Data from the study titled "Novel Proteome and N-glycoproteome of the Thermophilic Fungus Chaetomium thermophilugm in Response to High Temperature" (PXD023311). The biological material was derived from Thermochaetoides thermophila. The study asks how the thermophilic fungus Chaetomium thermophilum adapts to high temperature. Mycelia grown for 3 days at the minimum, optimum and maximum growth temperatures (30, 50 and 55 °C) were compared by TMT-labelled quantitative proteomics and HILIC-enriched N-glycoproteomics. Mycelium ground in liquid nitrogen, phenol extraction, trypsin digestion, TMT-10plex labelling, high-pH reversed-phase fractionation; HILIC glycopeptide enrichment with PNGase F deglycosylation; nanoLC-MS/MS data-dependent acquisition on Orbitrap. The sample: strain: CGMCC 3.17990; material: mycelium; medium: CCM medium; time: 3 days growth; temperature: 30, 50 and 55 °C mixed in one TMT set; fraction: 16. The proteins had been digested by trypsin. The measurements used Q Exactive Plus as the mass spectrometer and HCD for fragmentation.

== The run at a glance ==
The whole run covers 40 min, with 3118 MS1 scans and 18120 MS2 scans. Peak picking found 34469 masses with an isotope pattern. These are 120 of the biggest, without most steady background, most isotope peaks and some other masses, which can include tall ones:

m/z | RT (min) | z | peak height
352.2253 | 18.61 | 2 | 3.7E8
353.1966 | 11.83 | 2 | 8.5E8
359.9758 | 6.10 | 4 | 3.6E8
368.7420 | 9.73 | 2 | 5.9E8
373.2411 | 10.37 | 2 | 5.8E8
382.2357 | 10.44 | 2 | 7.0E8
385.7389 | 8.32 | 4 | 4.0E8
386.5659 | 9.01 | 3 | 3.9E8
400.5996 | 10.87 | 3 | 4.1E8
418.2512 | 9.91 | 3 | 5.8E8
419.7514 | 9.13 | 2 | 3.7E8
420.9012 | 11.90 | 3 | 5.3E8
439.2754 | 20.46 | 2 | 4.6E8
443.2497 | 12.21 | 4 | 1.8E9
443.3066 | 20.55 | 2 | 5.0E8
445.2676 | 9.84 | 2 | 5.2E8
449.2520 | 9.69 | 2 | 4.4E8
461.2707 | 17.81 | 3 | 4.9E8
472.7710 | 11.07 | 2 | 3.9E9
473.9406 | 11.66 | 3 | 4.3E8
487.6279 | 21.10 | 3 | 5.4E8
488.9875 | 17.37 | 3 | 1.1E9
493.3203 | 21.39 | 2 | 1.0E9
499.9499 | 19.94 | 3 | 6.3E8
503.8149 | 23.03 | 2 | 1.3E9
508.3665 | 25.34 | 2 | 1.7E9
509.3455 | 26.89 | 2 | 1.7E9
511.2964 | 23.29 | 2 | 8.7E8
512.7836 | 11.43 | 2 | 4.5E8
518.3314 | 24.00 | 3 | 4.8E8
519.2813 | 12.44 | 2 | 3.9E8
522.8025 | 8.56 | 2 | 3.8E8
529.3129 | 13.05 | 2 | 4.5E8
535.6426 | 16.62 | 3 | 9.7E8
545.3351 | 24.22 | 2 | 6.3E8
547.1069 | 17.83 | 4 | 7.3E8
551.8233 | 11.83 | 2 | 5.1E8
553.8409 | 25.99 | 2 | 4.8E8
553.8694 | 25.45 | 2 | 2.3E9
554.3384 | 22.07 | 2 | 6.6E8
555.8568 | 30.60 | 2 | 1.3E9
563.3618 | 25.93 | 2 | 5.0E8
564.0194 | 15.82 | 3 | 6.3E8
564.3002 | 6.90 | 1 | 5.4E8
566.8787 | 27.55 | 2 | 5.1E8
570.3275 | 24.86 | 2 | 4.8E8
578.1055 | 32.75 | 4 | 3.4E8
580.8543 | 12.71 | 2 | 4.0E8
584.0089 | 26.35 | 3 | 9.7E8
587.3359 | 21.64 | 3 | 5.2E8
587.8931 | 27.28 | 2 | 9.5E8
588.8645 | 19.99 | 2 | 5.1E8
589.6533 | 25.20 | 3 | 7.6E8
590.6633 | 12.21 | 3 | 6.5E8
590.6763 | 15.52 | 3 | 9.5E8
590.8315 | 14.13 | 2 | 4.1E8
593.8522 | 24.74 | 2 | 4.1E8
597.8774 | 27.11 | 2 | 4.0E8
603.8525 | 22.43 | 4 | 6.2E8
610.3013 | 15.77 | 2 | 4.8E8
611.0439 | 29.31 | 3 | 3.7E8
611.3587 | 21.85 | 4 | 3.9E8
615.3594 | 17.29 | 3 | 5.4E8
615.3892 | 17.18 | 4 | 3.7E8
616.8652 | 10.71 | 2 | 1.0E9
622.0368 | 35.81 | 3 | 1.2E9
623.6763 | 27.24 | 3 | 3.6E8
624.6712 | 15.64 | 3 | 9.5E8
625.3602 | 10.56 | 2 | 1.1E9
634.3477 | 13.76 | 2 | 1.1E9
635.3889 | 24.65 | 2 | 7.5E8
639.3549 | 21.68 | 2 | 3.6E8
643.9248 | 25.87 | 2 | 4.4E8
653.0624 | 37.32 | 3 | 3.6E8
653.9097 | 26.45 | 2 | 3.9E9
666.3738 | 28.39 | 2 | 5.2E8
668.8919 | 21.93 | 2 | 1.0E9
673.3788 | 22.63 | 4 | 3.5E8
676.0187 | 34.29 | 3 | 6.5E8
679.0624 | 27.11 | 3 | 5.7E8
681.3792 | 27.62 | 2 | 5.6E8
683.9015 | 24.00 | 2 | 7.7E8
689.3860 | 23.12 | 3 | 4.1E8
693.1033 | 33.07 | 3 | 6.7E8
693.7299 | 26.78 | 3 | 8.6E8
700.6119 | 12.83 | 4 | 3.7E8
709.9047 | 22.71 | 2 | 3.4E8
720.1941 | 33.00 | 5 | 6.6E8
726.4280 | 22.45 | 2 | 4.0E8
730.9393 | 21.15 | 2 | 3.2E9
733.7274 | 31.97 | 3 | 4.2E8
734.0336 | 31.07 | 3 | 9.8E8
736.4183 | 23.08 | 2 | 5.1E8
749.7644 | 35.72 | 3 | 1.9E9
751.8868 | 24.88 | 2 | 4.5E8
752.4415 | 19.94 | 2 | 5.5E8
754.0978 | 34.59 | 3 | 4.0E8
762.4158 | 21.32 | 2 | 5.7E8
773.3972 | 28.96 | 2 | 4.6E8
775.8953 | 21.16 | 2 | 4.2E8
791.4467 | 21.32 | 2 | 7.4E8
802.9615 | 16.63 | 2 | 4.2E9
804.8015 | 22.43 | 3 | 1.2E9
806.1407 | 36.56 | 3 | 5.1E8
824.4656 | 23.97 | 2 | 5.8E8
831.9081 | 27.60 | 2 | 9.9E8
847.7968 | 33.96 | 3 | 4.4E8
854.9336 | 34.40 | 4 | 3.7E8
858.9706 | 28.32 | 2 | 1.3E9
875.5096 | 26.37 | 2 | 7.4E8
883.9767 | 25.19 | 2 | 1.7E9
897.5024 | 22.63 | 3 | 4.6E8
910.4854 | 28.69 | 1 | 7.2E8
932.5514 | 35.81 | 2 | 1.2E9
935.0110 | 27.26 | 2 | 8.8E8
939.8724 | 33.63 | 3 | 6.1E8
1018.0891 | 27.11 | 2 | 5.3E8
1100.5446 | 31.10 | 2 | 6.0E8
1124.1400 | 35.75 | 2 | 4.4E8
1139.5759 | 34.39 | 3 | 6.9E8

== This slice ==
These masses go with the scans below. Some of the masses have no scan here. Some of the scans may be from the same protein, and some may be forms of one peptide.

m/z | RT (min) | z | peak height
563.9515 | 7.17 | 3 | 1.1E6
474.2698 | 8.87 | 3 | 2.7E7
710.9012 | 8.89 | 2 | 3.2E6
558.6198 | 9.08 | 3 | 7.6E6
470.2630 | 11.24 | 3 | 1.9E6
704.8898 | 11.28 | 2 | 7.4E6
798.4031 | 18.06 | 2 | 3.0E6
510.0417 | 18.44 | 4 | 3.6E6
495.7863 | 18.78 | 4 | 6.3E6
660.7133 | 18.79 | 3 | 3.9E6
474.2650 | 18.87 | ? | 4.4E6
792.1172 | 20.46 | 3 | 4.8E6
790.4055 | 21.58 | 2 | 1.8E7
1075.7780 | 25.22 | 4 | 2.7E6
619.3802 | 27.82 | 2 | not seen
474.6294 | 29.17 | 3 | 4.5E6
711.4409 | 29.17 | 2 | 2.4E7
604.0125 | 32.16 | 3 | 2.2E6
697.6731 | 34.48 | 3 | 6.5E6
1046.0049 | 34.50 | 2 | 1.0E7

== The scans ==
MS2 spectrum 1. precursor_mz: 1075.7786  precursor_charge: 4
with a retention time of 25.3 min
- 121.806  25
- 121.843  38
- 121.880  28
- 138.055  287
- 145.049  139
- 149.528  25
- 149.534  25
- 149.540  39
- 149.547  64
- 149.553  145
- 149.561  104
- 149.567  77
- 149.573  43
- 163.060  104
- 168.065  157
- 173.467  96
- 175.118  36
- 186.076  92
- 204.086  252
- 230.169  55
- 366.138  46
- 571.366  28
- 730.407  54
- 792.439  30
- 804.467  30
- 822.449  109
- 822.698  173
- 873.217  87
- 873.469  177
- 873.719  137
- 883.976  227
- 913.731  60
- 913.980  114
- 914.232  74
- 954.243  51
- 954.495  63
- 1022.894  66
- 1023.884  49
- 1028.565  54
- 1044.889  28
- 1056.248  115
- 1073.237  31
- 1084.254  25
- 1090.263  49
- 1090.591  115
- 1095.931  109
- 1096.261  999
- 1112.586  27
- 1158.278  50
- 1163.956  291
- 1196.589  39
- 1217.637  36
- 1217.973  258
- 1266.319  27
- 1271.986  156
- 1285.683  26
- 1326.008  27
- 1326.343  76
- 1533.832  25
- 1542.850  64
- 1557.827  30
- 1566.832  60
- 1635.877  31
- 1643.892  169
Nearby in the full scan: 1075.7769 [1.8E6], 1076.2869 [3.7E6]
Fragment ions: -
Suggested sequence: no reliable match

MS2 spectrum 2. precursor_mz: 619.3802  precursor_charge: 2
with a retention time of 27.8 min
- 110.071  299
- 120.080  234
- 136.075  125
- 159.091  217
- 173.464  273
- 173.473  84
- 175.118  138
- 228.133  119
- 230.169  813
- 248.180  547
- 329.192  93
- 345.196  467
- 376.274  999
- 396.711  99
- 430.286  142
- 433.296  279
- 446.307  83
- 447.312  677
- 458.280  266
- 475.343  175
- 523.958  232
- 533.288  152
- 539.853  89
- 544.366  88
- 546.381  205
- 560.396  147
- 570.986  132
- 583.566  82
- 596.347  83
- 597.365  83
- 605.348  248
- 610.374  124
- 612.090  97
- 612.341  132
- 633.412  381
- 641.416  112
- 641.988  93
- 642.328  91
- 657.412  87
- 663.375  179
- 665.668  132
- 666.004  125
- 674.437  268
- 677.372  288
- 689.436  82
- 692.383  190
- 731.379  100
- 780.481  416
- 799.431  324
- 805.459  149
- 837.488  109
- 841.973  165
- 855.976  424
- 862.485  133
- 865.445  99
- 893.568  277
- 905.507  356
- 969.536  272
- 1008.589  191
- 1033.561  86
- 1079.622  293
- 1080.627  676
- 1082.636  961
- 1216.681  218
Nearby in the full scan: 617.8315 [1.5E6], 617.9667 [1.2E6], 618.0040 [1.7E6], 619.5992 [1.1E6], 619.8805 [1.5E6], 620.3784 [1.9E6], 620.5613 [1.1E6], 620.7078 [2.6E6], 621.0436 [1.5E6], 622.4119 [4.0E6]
Fragment ions:
immonium F	120.080
intact tag	230.169
b1	345.196
y1	376.274
a2	430.286
y2	433.296
b2	458.280
y3	546.381
b3	605.348
parent-H2O++	610.374
y4	633.412
b4	692.383
y5	780.481
b5	805.459
b6	862.485
y6	893.568
Suggested sequence: [+229.1629]-DLFSLGK[+229.1629], probability 99%

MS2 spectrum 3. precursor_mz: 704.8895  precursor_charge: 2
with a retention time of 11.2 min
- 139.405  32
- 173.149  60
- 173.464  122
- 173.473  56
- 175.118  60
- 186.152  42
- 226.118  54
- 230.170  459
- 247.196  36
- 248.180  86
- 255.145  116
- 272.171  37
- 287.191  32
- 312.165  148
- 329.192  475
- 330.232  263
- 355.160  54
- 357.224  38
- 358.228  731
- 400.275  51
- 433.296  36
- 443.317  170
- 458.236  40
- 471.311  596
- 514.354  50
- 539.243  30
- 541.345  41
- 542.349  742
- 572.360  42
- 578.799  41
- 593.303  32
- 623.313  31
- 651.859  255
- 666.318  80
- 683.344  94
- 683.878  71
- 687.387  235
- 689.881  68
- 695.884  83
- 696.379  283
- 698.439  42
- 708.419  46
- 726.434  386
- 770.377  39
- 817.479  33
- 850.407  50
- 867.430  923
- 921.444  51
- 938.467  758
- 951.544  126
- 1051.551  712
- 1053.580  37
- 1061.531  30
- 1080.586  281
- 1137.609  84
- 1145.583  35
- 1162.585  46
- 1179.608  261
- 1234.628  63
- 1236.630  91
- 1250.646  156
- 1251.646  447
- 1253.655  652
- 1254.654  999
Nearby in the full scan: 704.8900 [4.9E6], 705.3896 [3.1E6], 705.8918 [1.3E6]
Fragment ions:
y1	175.118
PQ internal	226.118
intact tag	230.170
y2-NH3	255.145
y2	272.171
y3-NH3	312.165
y3	329.192
a1	330.232
PQE internal	355.160
b1	358.228
a2	443.317
y4	458.236
b2	471.311
a3	514.354
PSPQE internal	539.243
b3	542.349
y6-NH3	666.318
y6	683.344
parent-H2O++	695.884
parent-NH3++	696.379
a5	698.439
b5-H2O	708.419
b5	726.434
y7	770.377
y8-NH3	850.407
y8	867.430
y9-NH3	921.444
y9	938.467
b7	951.544
y10	1051.551
b8	1080.586
b9	1137.609
Suggested sequence: [+229.1629]-QIAPSPQEGPR, probability 99%

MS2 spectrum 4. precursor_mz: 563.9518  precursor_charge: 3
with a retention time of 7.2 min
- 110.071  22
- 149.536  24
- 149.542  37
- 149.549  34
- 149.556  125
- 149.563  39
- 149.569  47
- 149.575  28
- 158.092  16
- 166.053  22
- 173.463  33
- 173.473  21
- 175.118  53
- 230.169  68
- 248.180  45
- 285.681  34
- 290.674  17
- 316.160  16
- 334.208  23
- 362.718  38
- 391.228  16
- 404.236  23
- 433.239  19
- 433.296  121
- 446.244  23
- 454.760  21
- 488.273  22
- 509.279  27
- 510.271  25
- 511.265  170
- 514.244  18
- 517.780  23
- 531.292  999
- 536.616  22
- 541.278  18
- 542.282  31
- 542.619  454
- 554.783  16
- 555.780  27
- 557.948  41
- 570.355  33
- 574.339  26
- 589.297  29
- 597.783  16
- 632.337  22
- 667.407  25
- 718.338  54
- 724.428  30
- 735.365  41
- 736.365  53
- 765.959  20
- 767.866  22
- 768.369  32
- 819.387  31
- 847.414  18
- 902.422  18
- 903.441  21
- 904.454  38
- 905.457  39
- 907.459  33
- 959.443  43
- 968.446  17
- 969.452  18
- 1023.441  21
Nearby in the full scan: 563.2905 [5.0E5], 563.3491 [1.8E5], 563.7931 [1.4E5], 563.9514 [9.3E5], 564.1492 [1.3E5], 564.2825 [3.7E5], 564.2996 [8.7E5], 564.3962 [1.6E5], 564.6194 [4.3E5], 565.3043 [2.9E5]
Fragment ions:
immonium H	110.071
intact tag	230.169
y3++	285.681
y4++	334.208
y5++	362.718
a2	433.239
y2	433.296
parent-CH4SO+++	542.619
parent-H2O+++	557.948
y3	570.355
b3	589.297
y4	667.407
b4	718.338
y5	724.428
b5	819.387
b6-CH4SO	902.422
b7-CH4SO	959.443
b7	1023.441
Suggested sequence: [+229.1629]-AC[+57.0215]QETM[+15.9949]GPHGK[+229.1629], probability 99%

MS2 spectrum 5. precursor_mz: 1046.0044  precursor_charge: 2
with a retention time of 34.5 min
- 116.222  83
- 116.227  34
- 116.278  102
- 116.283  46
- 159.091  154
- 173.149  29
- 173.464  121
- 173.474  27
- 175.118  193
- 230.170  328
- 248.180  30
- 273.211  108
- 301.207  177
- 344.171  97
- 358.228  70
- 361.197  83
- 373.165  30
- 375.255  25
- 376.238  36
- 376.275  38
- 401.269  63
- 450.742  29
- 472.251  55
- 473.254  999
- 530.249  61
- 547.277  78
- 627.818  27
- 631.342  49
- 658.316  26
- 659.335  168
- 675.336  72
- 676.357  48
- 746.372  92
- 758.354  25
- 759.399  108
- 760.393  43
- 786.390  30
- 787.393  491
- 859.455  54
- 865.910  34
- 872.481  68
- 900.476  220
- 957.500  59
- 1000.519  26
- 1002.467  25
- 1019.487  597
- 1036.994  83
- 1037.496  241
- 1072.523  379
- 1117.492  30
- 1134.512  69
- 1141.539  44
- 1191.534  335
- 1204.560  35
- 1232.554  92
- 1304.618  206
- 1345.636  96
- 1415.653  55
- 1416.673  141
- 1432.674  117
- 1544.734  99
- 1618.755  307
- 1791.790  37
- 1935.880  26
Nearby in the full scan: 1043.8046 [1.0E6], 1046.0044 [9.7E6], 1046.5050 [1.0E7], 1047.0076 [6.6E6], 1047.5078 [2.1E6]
Fragment ions:
immonium W	159.091
y1	175.118
intact tag	230.170
a1	273.211
b1	301.207
y2-NH3	344.171
b2	358.228
y2	361.197
WW internal	373.165
b3	473.254
y3-NH3	530.249
y3	547.277
a4	631.342
b4	659.335
y4	675.336
y5	746.372
a5	759.399
b5	787.393
y6	859.455
a6	872.481
b6	900.476
b7	957.500
y7-NH3	1002.467
y7	1019.487
parent-H2O++	1036.994
parent-NH3++	1037.496
b8	1072.523
y8-NH3	1117.492
y8	1134.512
y9	1191.534
a9	1204.560
b9	1232.554
y10	1304.618
b10	1345.636
y11-NH3	1415.653
b11	1416.673
y11	1432.674
b12	1544.734
y12	1618.755
Suggested sequence: [+229.1629]-AGDWQIGDC[+57.0215]LAQWWR, probability 99%

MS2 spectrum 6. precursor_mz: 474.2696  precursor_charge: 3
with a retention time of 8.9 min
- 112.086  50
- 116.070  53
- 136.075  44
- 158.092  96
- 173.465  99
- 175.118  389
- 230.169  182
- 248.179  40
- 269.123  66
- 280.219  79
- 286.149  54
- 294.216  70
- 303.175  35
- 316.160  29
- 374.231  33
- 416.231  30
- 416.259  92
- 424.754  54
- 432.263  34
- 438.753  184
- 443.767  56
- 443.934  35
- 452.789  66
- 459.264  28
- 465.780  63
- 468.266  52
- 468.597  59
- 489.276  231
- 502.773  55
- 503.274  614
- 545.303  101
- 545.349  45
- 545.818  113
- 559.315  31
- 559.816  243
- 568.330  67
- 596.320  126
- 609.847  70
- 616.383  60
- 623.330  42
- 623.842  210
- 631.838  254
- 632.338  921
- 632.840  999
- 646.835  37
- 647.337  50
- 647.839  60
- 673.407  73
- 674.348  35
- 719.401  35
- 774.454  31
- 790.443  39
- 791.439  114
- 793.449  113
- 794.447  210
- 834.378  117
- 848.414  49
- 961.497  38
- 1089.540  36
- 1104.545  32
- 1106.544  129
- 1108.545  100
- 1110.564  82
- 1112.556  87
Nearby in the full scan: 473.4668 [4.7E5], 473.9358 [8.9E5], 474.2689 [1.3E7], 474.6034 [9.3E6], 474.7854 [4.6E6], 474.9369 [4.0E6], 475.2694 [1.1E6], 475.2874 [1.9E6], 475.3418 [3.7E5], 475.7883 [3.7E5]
Fragment ions:
immonium R-NH3	112.086
y1-NH3	158.092
y1	175.118
intact tag	230.169
y2-NH3	286.149
b1++	294.216
y2	303.175
b2++	374.231
y3	416.259
b3++	438.753
parent-H2O+++	468.266
parent-NH3+++	468.597
b4++	503.274
y4	545.303
b5++	559.816
b6++	623.842
y5	674.348
y6	834.378
Suggested sequence: [+229.1629]-K[+229.1629]C[+57.0215]EELQR, probability 99%

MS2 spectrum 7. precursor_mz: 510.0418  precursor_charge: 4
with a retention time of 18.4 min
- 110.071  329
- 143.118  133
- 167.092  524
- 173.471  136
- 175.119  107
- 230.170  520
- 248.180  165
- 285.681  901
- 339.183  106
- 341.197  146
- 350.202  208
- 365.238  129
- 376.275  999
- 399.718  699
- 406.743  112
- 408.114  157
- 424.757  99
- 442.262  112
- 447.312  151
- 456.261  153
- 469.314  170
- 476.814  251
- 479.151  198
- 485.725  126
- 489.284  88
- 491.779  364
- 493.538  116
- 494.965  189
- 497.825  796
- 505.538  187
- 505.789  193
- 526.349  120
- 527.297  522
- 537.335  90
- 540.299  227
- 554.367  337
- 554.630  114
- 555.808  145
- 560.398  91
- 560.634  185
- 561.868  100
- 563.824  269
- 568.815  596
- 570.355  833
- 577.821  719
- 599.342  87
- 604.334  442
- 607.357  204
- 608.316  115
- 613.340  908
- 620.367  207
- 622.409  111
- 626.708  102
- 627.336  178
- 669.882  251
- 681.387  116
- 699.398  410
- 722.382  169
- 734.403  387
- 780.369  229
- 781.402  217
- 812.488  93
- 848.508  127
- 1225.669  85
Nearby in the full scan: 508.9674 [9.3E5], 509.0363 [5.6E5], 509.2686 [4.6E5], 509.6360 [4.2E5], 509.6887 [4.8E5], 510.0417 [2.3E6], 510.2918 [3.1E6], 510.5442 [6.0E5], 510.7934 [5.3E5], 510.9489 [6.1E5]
Fragment ions:
immonium H	110.071
intact tag	230.170
y2++	285.681
y3-H2O++	341.197
y3++	350.202
y1	376.275
b5++	399.718
y4++	406.743
y5++	442.262
b6++	456.261
b7++	491.779
parent-H2O++++	505.538
parent-NH3++++	505.789
b8++	527.297
b3-NH3	537.335
b13+++	554.630
y8++	563.824
b9-H2O++	568.815
y2	570.355
b9++	577.821
b10-H2O++	604.334
b10++	613.340
y9++	620.367
b11++	669.882
y3-H2O	681.387
y3	699.398
b12++	734.403
b5-NH3	781.402
y4	812.488
b10	1225.669
Suggested sequence: [+229.1629]-RPAEDLAATALEH[+57.0215]K[+229.1629], probability 90%

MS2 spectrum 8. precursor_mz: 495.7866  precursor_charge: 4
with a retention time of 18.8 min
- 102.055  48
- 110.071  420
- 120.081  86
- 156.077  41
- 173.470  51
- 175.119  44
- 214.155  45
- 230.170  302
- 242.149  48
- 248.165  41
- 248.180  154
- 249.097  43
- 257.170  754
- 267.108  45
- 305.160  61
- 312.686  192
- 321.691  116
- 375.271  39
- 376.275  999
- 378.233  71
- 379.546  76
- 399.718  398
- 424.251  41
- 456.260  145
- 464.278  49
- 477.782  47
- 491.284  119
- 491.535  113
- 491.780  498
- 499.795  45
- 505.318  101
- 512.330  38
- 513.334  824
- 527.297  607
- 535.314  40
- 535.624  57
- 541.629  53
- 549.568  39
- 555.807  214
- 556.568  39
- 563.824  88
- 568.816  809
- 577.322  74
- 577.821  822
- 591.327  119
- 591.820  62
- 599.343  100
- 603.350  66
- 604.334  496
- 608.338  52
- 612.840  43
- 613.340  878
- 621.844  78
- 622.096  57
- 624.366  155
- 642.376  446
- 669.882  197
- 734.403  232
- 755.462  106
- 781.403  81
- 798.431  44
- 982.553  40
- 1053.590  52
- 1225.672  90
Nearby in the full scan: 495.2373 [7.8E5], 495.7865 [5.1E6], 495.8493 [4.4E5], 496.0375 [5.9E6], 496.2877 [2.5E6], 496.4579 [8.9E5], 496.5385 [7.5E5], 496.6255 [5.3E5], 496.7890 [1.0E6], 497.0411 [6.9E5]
Compared with scan 7, the neutral mass is about 57.02 Da lighter. Shared peaks include that scan's b7++, b8++, b9++, b10, b10++, b11++, b12++ and y1. Shifted by that mass, divided by the ion's charge: scan 7's b13+++ to 535.624, y2 to 513.334, y2++ to 257.170, y3 to 642.376, y3++ to 321.691.
Fragment ions:
immonium E	102.055
immonium H	110.071
intact tag	230.170
EH-H2O internal	249.097
y2++	257.170
EH internal	267.108
y3-H2O++	312.686
y3++	321.691
y1	376.275
y4++	378.233
b5++	399.718
b6++	456.260
y6++	464.278
parent-H2O++++	491.284
parent-NH3++++	491.535
b7++	491.780
y7++	499.795
y2	513.334
b8++	527.297
y8++	535.314
b13+++	535.624
b9-H2O++	568.816
b9++	577.821
b10-H2O++	604.334
b10++	613.340
y3-H2O	624.366
y3	642.376
b11++	669.882
b12++	734.403
y4	755.462
b5-NH3	781.403
b5	798.431
b7	982.553
b8	1053.590
b10	1225.672
Suggested sequence: [+229.1629]-RPAEDLAATALEHK[+229.1629], probability 99%

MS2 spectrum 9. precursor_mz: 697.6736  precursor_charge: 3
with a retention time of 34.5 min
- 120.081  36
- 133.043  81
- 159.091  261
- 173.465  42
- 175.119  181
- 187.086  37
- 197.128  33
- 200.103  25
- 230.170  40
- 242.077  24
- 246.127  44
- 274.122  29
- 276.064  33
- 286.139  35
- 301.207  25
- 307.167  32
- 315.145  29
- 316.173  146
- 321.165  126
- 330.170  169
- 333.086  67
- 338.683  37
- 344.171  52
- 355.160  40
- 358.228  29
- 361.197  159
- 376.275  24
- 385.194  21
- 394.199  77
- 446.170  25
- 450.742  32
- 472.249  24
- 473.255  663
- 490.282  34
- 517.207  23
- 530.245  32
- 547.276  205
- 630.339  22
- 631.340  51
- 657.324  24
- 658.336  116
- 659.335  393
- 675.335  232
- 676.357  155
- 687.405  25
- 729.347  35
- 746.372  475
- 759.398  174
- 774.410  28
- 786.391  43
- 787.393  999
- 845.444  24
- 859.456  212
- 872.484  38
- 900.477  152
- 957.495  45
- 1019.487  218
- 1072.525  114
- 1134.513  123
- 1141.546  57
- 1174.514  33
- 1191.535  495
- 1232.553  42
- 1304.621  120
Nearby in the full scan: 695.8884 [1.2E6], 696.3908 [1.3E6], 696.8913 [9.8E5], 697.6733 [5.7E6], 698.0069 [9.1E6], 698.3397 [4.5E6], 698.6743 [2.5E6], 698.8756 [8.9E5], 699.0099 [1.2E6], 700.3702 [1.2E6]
Same neutral mass as scan 5, at another charge and at about the same time. Recurring here: scan 5's y3, y4, y5, y6, y7, y8, y9 and y10.
Fragment ions:
immonium C(cam)	133.043
immonium W	159.091
y1	175.119
AQ internal	200.103
intact tag	230.170
C[+57.0215]L-CO internal	246.127
C[+57.0215]L internal	274.122
DC[+57.0215] internal	276.064
IGD internal	286.139
b1	301.207
WQ internal	315.145
GDC[+57.0215] internal	333.086
y2-NH3	344.171
b2	358.228
y2	361.197
IGDC[+57.0215] internal	446.170
b3	473.255
y3-NH3	530.245
y3	547.276
a4	631.340
y4-H2O	657.324
b4	659.335
y4	675.335
y5-NH3	729.347
y5	746.372
a5	759.398
b5	787.393
y6	859.456
a6	872.484
b6	900.477
b7	957.495
y7	1019.487
b8	1072.525
y8	1134.513
y9-NH3	1174.514
y9	1191.535
b9	1232.553
y10	1304.621
Suggested sequence: [+229.1629]-AGDWQIGDC[+57.0215]LAQWWR, probability 99%

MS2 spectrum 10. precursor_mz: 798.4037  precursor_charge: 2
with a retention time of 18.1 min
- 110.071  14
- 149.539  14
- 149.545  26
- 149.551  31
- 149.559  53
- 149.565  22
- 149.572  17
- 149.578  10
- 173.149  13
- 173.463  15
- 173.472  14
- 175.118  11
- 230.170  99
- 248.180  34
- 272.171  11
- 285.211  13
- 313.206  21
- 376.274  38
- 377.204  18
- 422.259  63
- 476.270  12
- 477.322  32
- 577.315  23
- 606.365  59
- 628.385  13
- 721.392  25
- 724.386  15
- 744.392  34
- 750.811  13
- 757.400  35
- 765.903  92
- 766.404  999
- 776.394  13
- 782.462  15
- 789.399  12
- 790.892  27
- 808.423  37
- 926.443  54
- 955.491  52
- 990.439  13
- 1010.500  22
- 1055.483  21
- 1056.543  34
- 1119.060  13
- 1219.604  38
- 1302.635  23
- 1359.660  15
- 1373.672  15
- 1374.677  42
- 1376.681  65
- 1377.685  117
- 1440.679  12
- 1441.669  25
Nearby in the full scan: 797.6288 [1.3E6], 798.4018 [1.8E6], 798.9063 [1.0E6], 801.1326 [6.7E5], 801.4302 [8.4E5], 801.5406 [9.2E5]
Fragment ions:
intact tag	230.170
y1	376.274
b1	377.204
b2-CH4SO	476.270
y2	477.322
b3-CH4SO	577.315
y3	606.365
y4	721.392
b4-CH4SO	724.386
parent-CH4SO++	766.404
parent-H2O++	789.399
y5	808.423
b6-CH4SO	926.443
y6	955.491
b6	990.439
b7-CH4SO	1055.483
y7	1056.543
y8	1219.604
Suggested sequence: [+229.1629]-M[+15.9949]YTFSDETK[+229.1629], probability 90%

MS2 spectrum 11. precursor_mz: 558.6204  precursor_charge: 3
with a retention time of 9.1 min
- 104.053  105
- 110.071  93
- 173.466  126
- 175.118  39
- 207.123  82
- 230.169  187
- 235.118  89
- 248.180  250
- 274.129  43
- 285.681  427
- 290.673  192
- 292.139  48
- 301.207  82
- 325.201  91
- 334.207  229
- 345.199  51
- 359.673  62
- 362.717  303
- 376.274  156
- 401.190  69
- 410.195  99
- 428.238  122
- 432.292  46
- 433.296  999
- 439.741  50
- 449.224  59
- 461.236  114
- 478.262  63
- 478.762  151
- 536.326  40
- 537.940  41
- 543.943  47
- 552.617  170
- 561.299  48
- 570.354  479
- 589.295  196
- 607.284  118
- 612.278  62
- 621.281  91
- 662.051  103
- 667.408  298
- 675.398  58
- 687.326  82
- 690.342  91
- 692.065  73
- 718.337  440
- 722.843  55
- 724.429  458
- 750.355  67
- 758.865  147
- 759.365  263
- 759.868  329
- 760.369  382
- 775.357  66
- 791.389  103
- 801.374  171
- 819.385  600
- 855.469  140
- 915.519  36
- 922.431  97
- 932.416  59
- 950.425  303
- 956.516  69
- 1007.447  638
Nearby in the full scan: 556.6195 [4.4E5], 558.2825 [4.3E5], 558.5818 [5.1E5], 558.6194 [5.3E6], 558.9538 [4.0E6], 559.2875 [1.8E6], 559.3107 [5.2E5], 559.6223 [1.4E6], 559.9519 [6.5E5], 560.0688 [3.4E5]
Relative to scan 4, this peptide measures about 15.99 Da lighter. Shared peaks include that scan's b5, y2, y3, y3++, y4, y4++, y5 and y5++. Shifted by that mass: scan 4's b7 to 1007.447.
Fragment ions:
immonium M	104.053
immonium H	110.071
PH-CO internal	207.123
intact tag	230.169
PH internal	235.118
y3++	285.681
GPH internal	292.139
b1	301.207
y4++	334.207
y5++	362.717
y1	376.274
y6++	428.238
y2	433.296
b2	461.236
y7++	478.762
parent-H2O+++	552.617
a3	561.299
y3	570.354
b3	589.295
b9-H2O++	612.278
b9++	621.281
y4	667.408
y10++	687.326
a4	690.342
b4	718.337
y5	724.429
a5	791.389
b5-H2O	801.374
b5	819.385
y6	855.469
a6	922.431
b6-H2O	932.416
b6	950.425
y7	956.516
b7	1007.447
Suggested sequence: [+229.1629]-AC[+57.0215]QETMGPHGK[+229.1629], probability 99%

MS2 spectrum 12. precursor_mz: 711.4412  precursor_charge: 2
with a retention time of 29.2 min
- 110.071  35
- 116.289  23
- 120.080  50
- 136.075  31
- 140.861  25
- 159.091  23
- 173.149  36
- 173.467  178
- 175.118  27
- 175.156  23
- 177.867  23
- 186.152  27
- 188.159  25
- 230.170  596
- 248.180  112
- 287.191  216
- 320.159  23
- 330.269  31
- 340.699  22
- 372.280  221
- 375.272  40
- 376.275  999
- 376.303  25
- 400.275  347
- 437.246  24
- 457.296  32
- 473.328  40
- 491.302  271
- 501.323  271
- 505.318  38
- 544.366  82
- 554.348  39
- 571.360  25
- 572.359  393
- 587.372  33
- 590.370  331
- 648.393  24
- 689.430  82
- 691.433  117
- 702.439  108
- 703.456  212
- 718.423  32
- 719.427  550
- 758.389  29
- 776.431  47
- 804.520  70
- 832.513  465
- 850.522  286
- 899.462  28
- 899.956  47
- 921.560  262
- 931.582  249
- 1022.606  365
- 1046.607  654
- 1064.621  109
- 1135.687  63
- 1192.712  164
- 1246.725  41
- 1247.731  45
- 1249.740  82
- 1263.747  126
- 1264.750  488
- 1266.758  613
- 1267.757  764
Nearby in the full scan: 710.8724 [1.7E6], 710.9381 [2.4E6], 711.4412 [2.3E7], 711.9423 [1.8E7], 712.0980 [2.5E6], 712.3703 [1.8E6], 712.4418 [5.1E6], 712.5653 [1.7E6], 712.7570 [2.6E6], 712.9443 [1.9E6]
Fragment ions:
immonium F	120.080
intact tag	230.170
b1	287.191
TAF internal	320.159
a2	372.280
y1	376.275
b2	400.275
a3	473.328
y2	491.302
b3	501.323
a4	544.366
b4-H2O	554.348
b4	572.359
y3	590.370
a5	691.433
parent-H2O++	702.439
y4	703.456
b5	719.427
a6	804.520
b6	832.513
y5	850.522
y6	921.560
b7	931.582
y7	1022.606
b8	1046.607
y8	1135.687
Suggested sequence: [+229.1629]-GITAFIVDK[+229.1629], probability 99%

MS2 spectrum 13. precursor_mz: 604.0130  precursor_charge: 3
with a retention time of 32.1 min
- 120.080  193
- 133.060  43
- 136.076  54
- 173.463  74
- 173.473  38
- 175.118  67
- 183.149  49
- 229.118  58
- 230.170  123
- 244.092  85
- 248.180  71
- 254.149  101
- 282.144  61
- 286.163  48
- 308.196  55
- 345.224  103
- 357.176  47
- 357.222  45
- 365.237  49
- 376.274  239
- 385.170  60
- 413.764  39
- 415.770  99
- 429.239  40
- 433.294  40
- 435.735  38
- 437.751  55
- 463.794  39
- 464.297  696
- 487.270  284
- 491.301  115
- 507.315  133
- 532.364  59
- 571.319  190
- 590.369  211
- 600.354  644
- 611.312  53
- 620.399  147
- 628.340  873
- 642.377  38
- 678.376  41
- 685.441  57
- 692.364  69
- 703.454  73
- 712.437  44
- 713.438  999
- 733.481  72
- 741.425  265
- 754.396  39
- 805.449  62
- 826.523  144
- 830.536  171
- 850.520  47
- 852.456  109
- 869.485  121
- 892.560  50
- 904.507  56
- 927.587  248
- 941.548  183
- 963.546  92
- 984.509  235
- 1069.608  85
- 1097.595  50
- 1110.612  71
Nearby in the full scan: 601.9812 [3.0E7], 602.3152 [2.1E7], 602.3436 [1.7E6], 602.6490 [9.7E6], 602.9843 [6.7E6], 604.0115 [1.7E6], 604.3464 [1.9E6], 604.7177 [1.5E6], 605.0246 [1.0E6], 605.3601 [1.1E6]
Fragment ions:
y1	175.118
DL internal	229.118
intact tag	230.170
DQ internal	244.092
y5++	286.163
y3	345.224
IDQ internal	357.176
b3	487.270
y5	571.319
b4	600.354
y6-NH3	611.312
y6	628.340
a5	685.441
b5	713.438
y7	741.425
b6	826.523
y8-NH3	852.456
y8	869.485
b7	941.548
y9	984.509
b8	1069.608
y10	1097.595
Suggested sequence: [+229.1629]-AADLLIDQLGPEGLR, probability 99%

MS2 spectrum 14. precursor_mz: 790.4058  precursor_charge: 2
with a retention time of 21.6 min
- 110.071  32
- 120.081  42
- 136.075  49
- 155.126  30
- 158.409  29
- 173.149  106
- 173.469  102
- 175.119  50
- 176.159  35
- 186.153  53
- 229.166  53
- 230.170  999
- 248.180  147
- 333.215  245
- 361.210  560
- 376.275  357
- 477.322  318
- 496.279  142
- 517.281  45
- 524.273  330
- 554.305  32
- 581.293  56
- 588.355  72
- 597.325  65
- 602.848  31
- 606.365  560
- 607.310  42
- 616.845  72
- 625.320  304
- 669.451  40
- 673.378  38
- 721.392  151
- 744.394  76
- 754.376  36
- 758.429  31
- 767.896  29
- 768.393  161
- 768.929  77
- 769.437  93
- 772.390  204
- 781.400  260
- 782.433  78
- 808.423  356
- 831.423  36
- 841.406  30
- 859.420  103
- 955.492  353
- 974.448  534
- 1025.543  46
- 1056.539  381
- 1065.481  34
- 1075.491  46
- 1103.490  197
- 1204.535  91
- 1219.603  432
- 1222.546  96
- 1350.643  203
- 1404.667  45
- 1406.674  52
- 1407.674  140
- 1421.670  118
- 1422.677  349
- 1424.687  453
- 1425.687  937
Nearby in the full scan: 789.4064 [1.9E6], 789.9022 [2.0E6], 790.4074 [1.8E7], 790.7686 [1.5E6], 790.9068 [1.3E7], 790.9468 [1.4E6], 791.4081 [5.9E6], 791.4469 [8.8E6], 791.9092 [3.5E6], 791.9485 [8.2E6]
Relative to scan 10, the neutral mass is about 16.00 Da lighter. Shared peaks include scan 10's y1, y2, y3, y4, y5, y6, y7 and y8. Shifted by that mass: scan 10's b1 to 361.210, b6 to 974.448.
Fragment ions:
immonium F	120.081
immonium Y	136.075
intact tag	230.170
a1	333.215
b1	361.210
y1	376.275
y2	477.322
a2	496.279
b2	524.273
y3-H2O	588.355
a3	597.325
y3	606.365
b3-H2O	607.310
b3	625.320
y4	721.392
a4	744.394
b4-H2O	754.376
b4	772.390
parent-H2O++	781.400
y5	808.423
a5	831.423
b5-H2O	841.406
b5	859.420
y6	955.492
b6	974.448
y7	1056.539
a7	1075.491
b7	1103.490
b8	1204.535
y8	1219.603
Suggested sequence: [+229.1629]-MYTFSDETK[+229.1629], probability 99%

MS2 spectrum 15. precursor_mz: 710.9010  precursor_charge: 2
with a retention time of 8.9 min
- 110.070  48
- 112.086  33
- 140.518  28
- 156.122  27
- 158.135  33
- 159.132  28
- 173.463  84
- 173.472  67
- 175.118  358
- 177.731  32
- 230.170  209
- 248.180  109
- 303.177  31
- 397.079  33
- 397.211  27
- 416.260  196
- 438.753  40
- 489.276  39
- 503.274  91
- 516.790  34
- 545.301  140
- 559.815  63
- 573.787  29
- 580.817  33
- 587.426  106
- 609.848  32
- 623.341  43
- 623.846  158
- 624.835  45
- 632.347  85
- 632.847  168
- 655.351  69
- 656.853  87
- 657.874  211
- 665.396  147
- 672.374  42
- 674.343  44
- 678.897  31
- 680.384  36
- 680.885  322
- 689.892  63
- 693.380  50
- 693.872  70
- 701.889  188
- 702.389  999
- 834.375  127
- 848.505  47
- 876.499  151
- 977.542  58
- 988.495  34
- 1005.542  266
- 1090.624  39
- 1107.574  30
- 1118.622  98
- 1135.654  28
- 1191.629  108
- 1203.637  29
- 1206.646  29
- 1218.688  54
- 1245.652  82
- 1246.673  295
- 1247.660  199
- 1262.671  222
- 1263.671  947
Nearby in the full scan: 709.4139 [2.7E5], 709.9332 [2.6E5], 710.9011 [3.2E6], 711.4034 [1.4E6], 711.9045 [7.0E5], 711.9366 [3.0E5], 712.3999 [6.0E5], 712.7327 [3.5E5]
Same neutral mass as scan 6, in a different charge state and at about the same time. Recurring here: that scan's b5++, b6++, y1, y2, y3, y4, y5 and y6.
Fragment ions:
immonium R-NH3	112.086
y1	175.118
intact tag	230.170
y2	303.177
y3	416.260
b4++	503.274
y4	545.301
b5++	559.815
b1	587.426
b6++	623.846
y5	674.343
parent-H2O++	701.889
parent-NH3++	702.389
y6	834.375
a3	848.505
b3	876.499
a4	977.542
b4	1005.542
a5	1090.624
b5	1118.622
a6	1218.688
b6	1246.673
Suggested sequence: [+229.1629]-K[+229.1629]C[+57.0215]EELQR, probability 99%

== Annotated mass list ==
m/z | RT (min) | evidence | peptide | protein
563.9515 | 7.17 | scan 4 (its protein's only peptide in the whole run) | [+229.1629]-AC[+57.0215]QETM[+15.9949]GPHGK[+229.1629] | Peptidase S33 tripeptidyl aminopeptidase-like C-terminal domain-containing protein (G0S310) (rests on one peptide)
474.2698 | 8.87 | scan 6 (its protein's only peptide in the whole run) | [+229.1629]-K[+229.1629]C[+57.0215]EELQR | 60S ribosomal protein L36 (G0SBN1) (rests on one peptide)
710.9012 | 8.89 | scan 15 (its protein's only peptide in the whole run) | [+229.1629]-K[+229.1629]C[+57.0215]EELQR | 60S ribosomal protein L36 (G0SBN1) (rests on one peptide)
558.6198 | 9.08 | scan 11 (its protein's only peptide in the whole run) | [+229.1629]-AC[+57.0215]QETMGPHGK[+229.1629] | Peptidase S33 tripeptidyl aminopeptidase-like C-terminal domain-containing protein (G0S310) (rests on one peptide)
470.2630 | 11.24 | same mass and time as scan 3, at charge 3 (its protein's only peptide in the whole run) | [+229.1629]-QIAPSPQEGPR | precorrin-2 dehydrogenase (G0SG27) (rests on one peptide)
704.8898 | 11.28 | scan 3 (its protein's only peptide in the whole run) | [+229.1629]-QIAPSPQEGPR | precorrin-2 dehydrogenase (G0SG27) (rests on one peptide)
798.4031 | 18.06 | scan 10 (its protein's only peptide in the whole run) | [+229.1629]-M[+15.9949]YTFSDETK[+229.1629] | ADF-H domain-containing protein (G0S3W1) (rests on one peptide)
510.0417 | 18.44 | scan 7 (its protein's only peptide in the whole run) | [+229.1629]-RPAEDLAATALEH[+57.0215]K[+229.1629] | Branched-chain-amino-acid aminotransferase (G0SE93) (rests on one peptide)
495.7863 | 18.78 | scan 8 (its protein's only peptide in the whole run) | [+229.1629]-RPAEDLAATALEHK[+229.1629] | Branched-chain-amino-acid aminotransferase (G0SE93) (rests on one peptide)
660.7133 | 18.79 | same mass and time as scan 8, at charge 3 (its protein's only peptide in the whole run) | [+229.1629]-RPAEDLAATALEHK[+229.1629] | Branched-chain-amino-acid aminotransferase (G0SE93) (rests on one peptide)
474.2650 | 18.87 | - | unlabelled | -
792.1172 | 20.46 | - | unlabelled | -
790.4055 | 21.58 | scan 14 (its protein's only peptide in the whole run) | [+229.1629]-MYTFSDETK[+229.1629] | ADF-H domain-containing protein (G0S3W1) (rests on one peptide)
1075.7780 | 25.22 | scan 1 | unlabelled | -
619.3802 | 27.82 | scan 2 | [+229.1629]-DLFSLGK[+229.1629] | Alpha/beta hydrolase fold-3 domain-containing protein (G0SA82)
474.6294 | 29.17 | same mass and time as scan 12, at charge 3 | [+229.1629]-GITAFIVDK[+229.1629] | Short/branched chain specific acyl-CoA dehydrogenase, mitochondrial (G0S7P9)
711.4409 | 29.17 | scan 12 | [+229.1629]-GITAFIVDK[+229.1629] | Short/branched chain specific acyl-CoA dehydrogenase, mitochondrial (G0S7P9)
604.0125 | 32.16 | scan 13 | [+229.1629]-AADLLIDQLGPEGLR | Alpha/beta hydrolase fold-3 domain-containing protein (G0SA82)
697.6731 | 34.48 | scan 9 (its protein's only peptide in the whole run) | [+229.1629]-AGDWQIGDC[+57.0215]LAQWWR | Cleavage and polyadenylation specificity factor subunit 5 (G0S693) (rests on one peptide)
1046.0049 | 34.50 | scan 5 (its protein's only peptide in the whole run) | [+229.1629]-AGDWQIGDC[+57.0215]LAQWWR | Cleavage and polyadenylation specificity factor subunit 5 (G0S693) (rests on one peptide)

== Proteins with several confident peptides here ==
- Scans 2 and 13: 2 peptides of Alpha/beta hydrolase fold-3 domain-containing protein (CTHT_0041330, G0SA82, Chaetomium thermophilum). These scans cover residues 89-103 and 697-703 of its 941 residues.